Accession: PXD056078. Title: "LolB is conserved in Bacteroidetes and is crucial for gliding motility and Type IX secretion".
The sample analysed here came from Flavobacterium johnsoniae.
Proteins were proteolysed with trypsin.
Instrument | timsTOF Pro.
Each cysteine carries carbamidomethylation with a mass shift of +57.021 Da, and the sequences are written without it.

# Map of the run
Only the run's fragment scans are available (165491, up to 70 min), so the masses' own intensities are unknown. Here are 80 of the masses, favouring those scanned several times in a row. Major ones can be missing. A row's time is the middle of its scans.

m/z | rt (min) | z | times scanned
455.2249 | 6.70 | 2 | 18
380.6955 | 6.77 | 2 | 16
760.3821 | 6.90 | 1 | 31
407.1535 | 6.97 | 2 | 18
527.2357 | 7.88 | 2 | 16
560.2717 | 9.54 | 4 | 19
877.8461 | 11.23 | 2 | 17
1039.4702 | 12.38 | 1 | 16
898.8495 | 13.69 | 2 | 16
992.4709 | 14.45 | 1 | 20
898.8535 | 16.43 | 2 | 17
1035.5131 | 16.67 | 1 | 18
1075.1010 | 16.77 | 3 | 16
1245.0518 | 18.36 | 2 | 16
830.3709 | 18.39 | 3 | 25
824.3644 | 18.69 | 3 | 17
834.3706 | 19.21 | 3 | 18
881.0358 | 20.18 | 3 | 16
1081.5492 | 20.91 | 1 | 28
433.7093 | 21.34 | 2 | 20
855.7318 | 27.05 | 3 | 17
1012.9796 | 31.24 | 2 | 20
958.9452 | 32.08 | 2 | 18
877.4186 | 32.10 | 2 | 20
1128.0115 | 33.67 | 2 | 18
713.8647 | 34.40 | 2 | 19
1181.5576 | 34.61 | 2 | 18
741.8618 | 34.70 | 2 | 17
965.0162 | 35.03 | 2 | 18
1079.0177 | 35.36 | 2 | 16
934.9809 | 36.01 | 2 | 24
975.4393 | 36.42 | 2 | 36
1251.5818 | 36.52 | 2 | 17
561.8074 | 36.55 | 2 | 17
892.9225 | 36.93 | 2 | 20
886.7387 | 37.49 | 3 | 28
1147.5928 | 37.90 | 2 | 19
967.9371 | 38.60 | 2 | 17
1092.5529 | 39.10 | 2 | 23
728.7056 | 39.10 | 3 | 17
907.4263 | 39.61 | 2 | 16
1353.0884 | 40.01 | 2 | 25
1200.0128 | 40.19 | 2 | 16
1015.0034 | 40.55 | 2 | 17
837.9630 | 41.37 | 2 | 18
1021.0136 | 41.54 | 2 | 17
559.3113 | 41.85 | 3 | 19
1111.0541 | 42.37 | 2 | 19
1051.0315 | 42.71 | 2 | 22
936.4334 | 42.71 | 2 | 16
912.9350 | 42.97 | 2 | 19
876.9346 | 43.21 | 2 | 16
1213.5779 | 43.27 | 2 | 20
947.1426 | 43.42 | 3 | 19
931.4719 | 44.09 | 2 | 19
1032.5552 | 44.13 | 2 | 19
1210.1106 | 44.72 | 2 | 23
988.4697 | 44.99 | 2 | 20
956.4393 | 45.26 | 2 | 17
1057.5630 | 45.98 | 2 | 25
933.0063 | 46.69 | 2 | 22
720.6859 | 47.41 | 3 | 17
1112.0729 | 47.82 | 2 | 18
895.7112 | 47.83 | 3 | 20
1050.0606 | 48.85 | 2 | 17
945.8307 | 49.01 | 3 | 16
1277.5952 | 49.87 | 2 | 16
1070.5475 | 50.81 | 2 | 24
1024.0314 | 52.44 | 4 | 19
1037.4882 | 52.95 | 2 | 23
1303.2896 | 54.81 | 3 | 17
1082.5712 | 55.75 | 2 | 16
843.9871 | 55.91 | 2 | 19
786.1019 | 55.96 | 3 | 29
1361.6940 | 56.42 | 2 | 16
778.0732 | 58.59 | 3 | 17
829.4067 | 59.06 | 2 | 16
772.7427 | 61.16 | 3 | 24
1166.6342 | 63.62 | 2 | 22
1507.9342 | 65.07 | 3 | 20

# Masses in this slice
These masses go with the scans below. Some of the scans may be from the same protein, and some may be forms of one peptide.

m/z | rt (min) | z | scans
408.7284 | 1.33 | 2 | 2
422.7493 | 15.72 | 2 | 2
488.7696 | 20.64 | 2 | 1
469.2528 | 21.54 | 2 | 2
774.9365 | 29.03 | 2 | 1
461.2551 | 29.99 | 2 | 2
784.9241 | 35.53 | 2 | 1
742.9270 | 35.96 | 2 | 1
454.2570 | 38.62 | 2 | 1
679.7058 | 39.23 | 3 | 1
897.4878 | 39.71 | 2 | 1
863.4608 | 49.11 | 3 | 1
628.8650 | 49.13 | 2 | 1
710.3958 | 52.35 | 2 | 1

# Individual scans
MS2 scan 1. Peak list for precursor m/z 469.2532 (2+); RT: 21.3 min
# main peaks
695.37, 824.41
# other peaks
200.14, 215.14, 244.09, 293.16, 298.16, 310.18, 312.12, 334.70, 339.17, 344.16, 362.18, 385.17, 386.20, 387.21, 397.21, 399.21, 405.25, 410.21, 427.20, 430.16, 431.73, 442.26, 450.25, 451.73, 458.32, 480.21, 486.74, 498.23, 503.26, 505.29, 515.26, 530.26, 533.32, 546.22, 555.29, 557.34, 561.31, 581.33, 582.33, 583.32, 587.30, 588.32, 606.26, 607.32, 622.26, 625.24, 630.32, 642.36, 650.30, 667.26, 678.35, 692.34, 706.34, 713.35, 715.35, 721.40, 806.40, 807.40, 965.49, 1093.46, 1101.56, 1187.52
First choice: LENIASYK 95%
Peak identities:
a(2): 215.14
int(EN): 244.09
y(2): 310.18
b(3)-H2O: 339.17
y(3): 397.21
y(5): 581.33
y(6): 695.37
y(7)-H2O: 806.40
y(7)-NH3: 807.40
y(7): 824.41

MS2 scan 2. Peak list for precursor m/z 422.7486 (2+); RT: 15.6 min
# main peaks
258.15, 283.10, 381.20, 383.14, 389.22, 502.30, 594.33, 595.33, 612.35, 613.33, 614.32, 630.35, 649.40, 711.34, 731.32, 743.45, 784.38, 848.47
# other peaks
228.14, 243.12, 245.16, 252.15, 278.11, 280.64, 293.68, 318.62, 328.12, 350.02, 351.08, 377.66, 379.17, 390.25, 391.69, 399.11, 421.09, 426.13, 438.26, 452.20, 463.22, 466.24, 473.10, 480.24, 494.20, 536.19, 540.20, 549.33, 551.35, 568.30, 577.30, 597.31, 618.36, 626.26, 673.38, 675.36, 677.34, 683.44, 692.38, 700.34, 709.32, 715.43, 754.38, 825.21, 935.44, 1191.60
First choice: TLQLNQK 95%
Peak identities:
y(2)-NH3: 258.15
y(3): 389.22
y(4): 502.30
y(5)-NH3: 613.33
y(5): 630.35
y(6): 743.45

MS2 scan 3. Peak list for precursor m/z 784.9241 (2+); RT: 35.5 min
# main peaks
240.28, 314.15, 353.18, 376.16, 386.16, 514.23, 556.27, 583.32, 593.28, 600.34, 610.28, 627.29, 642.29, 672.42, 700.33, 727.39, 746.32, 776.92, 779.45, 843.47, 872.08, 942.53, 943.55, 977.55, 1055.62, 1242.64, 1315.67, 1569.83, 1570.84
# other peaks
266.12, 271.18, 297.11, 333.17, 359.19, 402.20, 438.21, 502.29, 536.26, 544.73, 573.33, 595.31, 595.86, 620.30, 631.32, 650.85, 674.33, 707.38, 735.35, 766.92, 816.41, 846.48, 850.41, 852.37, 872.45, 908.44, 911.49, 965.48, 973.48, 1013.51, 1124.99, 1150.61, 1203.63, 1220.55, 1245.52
First choice: EANAQLVGNVALVDR 90%
Peak identities:
b(3)-H2O: 297.11
b(4): 386.16
b(5): 514.23
y(5): 573.33
b(6)-NH3: 610.28
y(6): 672.42
y(8): 843.47
y(9): 942.53
y(10): 1055.62

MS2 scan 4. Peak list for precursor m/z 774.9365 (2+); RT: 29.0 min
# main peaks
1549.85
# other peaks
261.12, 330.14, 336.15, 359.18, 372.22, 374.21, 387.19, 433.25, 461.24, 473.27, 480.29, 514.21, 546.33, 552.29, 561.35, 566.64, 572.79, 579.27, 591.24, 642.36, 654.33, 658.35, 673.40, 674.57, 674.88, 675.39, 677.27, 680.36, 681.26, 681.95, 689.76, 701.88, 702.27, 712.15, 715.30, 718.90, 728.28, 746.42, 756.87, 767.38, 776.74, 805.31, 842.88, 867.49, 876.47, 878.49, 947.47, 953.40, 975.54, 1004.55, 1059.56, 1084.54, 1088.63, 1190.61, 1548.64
First choice: ISPYLVTVDKTANK 90%
Peak identities:
y(4): 433.25
b(4): 461.24
y(6)-H2O: 658.35
b(6): 673.40
y(12) 2+: 674.88
b(13) 2+: 701.88
y(8): 876.47
y(9): 975.54
y(10): 1088.63

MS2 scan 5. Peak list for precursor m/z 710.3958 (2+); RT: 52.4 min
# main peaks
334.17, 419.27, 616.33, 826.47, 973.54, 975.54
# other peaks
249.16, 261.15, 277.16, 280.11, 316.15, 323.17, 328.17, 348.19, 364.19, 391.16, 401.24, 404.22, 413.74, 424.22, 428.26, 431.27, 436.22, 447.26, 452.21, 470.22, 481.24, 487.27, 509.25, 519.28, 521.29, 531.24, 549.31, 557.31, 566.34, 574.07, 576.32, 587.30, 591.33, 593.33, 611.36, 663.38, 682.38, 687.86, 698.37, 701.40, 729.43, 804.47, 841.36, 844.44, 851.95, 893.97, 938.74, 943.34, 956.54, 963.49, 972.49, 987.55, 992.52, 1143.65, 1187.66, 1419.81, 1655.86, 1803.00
First choice: YLGIFPLPGVSEK 99%
Peak identities:
a(2): 249.16
b(2): 277.16
int(VSE): 316.15
b(3): 334.17
y(8) 2+: 413.74
a(4): 419.27
int(LGIF): 431.27
b(4): 447.26
y(9) 2+: 487.27
y(5): 519.28
b(5)-H2O: 576.32
y(6): 616.33
parent-H2O 2+: 701.40
y(7): 729.43
b(7): 804.47
y(8): 826.47
y(9): 973.54
y(11): 1143.65

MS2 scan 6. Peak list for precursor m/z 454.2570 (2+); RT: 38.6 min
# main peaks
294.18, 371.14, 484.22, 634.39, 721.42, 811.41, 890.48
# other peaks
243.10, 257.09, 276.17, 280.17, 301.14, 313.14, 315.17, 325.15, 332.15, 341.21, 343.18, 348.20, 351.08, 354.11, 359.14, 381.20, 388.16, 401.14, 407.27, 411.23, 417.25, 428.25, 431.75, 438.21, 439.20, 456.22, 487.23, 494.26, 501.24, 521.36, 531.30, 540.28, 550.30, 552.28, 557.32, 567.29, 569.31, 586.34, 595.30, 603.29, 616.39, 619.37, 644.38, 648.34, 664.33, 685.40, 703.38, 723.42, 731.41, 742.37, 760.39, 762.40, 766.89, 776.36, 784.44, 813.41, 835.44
First choice: WSNLIFK 99%
Peak identities:
y(2)-H2O: 276.17
y(2): 294.18
int(SNL): 315.17
int(NLI): 341.21
b(3)-NH3: 371.14
b(3): 388.16
y(3): 407.27
int(SNLI): 428.25
b(4)-NH3: 484.22
b(4): 501.24
y(5): 634.39
y(6): 721.42

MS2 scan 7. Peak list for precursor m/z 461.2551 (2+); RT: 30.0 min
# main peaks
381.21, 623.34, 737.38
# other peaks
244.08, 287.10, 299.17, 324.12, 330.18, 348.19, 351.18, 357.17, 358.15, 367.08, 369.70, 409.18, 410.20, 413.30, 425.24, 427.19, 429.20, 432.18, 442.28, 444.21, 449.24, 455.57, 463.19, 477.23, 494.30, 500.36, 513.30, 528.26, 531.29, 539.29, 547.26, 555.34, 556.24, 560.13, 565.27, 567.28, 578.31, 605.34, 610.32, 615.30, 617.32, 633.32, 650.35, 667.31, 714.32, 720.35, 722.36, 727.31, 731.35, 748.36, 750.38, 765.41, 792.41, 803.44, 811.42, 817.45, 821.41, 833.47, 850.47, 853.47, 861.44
First choice: ALNEISFK 99%
Peak identities:
b(3): 299.17
int(ISF): 348.19
y(3): 381.21
b(4)-H2O: 410.20
int(NEIS): 444.21
int(EISF): 477.23
y(4): 494.30
y(5)-H2O: 605.34
b(6)-H2O: 610.32
y(5): 623.34
y(6)-NH3: 720.35
y(6): 737.38
y(7): 850.47

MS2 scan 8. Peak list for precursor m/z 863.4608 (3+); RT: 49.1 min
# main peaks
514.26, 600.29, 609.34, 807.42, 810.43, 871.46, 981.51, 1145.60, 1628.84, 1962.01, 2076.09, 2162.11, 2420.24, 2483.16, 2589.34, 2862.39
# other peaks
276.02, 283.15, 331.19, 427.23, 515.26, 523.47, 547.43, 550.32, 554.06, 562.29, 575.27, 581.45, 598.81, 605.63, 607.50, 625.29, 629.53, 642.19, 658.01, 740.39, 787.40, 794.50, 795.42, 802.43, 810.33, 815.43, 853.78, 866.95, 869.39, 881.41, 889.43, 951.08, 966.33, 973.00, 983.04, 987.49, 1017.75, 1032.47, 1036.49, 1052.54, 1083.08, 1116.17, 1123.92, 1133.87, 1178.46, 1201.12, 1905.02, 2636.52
First choice: AVQQSIGYLPEHNPLYLDLYVR 90%
Peak identities:
b(4): 427.23
b(5): 514.26
b(6)-H2O: 609.34
b(15)-H2O 2+: 815.43
y(14) 2+: 871.46
y(16)-NH3 2+: 973.00
y(16) 2+: 981.51
y(19) 2+: 1145.60
y(20)-NH3 2+: 1201.12
y(13): 1628.84
y(15): 1905.02
y(16): 1962.01
y(18): 2162.11

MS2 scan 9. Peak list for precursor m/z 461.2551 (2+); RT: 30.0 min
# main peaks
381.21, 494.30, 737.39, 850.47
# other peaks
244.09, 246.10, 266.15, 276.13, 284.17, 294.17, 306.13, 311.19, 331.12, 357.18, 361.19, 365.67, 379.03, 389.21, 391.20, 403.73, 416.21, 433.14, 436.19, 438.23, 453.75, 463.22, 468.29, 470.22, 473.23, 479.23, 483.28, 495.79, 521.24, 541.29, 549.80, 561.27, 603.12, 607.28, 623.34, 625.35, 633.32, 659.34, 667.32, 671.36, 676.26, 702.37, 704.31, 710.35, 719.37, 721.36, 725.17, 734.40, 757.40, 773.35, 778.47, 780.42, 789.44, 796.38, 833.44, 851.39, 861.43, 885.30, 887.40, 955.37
The same precursor as scan 7 and at about the same time. Shared peaks include that scan's y(3), y(4), y(5), y(6) and y(7).
First choice: ALNEISFK 99%
Peak identities:
int(NE): 244.09
int(LNE): 357.18
y(3): 381.21
y(4): 494.30
b(5): 541.29
y(5): 623.34
y(6)-H2O: 719.37
y(6): 737.39
b(7)-H2O: 757.40
y(7)-NH3: 833.44
y(7): 850.47

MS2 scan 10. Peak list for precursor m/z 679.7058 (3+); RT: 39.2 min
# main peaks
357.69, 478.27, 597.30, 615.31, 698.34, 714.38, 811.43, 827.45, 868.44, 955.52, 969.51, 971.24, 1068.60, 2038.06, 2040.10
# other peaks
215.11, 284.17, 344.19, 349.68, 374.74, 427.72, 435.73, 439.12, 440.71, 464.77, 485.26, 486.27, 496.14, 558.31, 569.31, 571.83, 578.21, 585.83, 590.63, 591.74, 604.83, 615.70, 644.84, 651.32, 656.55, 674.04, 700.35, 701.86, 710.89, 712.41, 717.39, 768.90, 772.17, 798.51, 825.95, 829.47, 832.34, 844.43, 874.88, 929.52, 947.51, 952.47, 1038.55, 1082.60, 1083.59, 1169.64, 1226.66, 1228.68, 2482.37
First choice: SRIEEVIQLTGLTPESHK 99%
Peak identities:
y(2): 284.17
y(6) 2+: 349.68
b(6) 2+: 357.69
b(8) 2+: 478.27
y(9) 2+: 485.26
b(4): 486.27
y(5): 597.30
b(11)-H2O 2+: 604.83
b(5): 615.31
parent-NH3 3+: 674.04
y(6): 698.34
b(13)-NH3 2+: 712.41
b(6): 714.38
y(7): 811.43
b(7): 827.45
y(8): 868.44
y(9)-NH3: 952.47
b(8): 955.52
y(9): 969.51
b(9): 1068.60
y(10): 1082.60
b(10): 1169.64
b(11): 1226.66

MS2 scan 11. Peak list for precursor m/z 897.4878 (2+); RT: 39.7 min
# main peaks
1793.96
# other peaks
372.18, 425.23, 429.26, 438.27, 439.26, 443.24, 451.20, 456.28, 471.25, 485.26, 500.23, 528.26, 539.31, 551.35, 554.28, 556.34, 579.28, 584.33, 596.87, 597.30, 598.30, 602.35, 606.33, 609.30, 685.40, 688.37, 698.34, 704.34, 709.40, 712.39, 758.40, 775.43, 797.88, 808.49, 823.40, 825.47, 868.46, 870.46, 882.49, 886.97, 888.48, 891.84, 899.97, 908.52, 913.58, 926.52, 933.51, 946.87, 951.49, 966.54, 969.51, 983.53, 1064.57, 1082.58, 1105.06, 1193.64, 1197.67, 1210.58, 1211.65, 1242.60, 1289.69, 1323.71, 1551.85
Relative to scan 10, the neutral mass is about 243.13 Da lighter. The peaks in common include scan 10's y(5), y(6), y(8), y(9) and y(10). Moved by the same mass: scan 10's b(5) to 372.18 (b(3) here), b(6) to 471.25 (b(4) here), b(8) to 712.39 (b(6) here), b(9) to 825.47 (b(7) here), b(10) to 926.52 (b(8) here).
First choice: IEEVIQLTGLTPESHK 99%
Peak identities:
b(3): 372.18
int(PESH): 451.20
int(IQLT): 456.28
b(4): 471.25
a(5): 556.34
y(5)-H2O: 579.28
b(5): 584.33
y(5): 597.30
y(6): 698.34
b(6): 712.39
b(7): 825.47
y(8): 868.46
parent-H2O 2+: 888.48
b(8)-H2O: 908.52
b(8): 926.52
y(9)-H2O: 951.49
y(9): 969.51
b(9): 983.53
y(10)-H2O: 1064.57
y(10): 1082.58
y(11)-NH3: 1193.64
b(11): 1197.67
y(12): 1323.71
y(14): 1551.85
parent: 1793.96

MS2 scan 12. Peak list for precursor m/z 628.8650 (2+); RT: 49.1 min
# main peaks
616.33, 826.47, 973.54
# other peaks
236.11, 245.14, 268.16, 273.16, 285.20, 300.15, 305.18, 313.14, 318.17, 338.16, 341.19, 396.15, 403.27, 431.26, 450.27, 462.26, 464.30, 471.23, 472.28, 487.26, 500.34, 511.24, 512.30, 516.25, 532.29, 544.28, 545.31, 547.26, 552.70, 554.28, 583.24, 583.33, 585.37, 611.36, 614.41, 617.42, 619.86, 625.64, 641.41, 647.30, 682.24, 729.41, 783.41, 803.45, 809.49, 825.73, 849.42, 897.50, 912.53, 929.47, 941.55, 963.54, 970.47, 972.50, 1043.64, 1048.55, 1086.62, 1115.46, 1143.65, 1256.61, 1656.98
Compared with scan 5, the neutral mass is about 163.06 Da lighter. Recurring here: that scan's y(6), y(7), y(8), y(9), y(9) 2+ and y(11). Moved by the same mass: scan 5's b(7) to 641.41 (b(6) here).
First choice: LGIFPLPGVSEK 99%
Peak identities:
a(4): 403.27
b(4): 431.26
y(4): 462.26
y(9) 2+: 487.26
y(6): 616.33
parent-H2O 2+: 619.86
b(6): 641.41
y(7): 729.41
y(8): 826.47
y(9): 973.54
y(10): 1086.62
y(11): 1143.65

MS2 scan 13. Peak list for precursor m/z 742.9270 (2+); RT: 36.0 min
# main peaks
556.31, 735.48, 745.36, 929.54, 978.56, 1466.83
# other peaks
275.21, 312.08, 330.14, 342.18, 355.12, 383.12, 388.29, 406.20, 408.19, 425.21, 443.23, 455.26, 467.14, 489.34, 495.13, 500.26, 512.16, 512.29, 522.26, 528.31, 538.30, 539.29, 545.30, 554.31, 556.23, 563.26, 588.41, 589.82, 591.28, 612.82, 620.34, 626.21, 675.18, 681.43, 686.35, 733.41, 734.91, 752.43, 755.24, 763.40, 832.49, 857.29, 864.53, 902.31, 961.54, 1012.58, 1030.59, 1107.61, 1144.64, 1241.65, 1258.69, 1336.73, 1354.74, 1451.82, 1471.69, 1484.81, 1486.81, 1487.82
First choice: ILNNTPVITISGSR 99%
Peak identities:
int(NNT): 330.14
y(4): 406.20
int(LNNT): 443.23
b(4): 455.26
b(5)-H2O: 538.30
b(5): 556.31
y(6): 620.34
b(7): 752.43
y(8): 832.49
y(9): 929.54
y(10)-H2O: 1012.58
y(10): 1030.59
y(11): 1144.64
y(12)-NH3: 1241.65
y(12): 1258.69
y(13)-NH3: 1354.74

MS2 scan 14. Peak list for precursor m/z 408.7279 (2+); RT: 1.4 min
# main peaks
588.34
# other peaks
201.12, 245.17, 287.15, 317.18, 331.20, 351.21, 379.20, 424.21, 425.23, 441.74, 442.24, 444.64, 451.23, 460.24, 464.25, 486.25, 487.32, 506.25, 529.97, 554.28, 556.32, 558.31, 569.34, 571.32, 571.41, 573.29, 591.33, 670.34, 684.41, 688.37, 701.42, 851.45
First choice: DIKESPK 99%
Peak identities:
a(2): 201.12
b(5) 2+: 287.15
y(3): 331.20
y(6) 2+: 351.21
y(4)-H2O: 442.24
y(4): 460.24
b(5): 573.29
y(5): 588.34
b(6): 670.34
y(6)-NH3: 684.41
y(6): 701.42

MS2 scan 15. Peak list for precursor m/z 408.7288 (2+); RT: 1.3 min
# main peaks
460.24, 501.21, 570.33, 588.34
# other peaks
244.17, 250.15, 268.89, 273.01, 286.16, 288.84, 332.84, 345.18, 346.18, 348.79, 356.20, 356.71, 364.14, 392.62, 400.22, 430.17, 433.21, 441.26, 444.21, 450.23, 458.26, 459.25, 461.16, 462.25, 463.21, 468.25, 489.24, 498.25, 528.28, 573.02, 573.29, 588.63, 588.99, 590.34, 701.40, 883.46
Same precursor as scan 14 and at about the same time. The peaks in common include scan 14's b(5), y(4) and y(5).
First choice: DIKESPK 85%; else something unlisted 15%
Peak identities:
y(2): 244.17
y(5)-NH3 2+: 286.16
y(4): 460.24
b(4)-H2O: 468.25
y(5)-H2O: 570.33
b(5): 573.29
y(5): 588.34

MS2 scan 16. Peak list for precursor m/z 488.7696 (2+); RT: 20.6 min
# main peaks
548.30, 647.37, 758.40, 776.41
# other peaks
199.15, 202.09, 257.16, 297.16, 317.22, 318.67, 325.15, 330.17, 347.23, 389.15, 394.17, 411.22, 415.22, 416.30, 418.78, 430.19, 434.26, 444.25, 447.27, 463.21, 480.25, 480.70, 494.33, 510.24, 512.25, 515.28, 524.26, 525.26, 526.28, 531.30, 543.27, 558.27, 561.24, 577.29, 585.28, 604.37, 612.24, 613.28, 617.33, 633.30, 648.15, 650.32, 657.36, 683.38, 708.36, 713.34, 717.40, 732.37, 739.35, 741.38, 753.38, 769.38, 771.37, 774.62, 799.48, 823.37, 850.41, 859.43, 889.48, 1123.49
First choice: SIEVNSISK 99%
Peak identities:
b(3): 330.17
y(3): 347.23
b(4)-H2O: 411.22
int(EVNS): 430.19
y(4): 434.26
b(5)-H2O: 525.26
y(5): 548.30
b(6)-NH3: 613.28
y(6): 647.37
y(7)-H2O: 758.40
y(7): 776.41

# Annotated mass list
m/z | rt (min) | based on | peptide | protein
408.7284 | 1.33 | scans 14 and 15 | DIKESPK | darA
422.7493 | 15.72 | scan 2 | TLQLNQK | gldA
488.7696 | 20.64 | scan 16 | SIEVNSISK | gldA
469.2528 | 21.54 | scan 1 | LENIASYK | gldA
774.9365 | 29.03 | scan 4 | ISPYLVTVDKTANK | darA
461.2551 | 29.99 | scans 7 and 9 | ALNEISFK | gldA
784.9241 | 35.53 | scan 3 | EANAQLVGNVALVDR | darA
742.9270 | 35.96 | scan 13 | ILNNTPVITISGSR | darA
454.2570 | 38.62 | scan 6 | WSNLIFK | darA
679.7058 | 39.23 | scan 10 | SRIEEVIQLTGLTPESHK | gldA
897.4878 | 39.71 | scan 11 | IEEVIQLTGLTPESHK | gldA
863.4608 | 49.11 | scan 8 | AVQQSIGYLPEHNPLYLDLYVR | gldA
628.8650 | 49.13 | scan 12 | LGIFPLPGVSEK | darA
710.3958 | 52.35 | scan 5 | YLGIFPLPGVSEK | darA

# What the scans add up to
- Scans 1, 2, 7, 8, 9, 10, 11 and 16: 7 peptides of Gliding motility protein (gldA, O30489). These scans cover residues 2-10, 17-24, 72-93, 108-125, 240-247 and 279-285 of its 298 residues.
- Scans 3, 4, 5, 6, 12, 13, 14 and 15: 7 peptides of Dialkylrecorsinol condensing enzyme DarA (darA, A5FKX7). These scans cover residues 111-124, 140-154, 176-195, 224-237 and 242-248 of its 300 residues.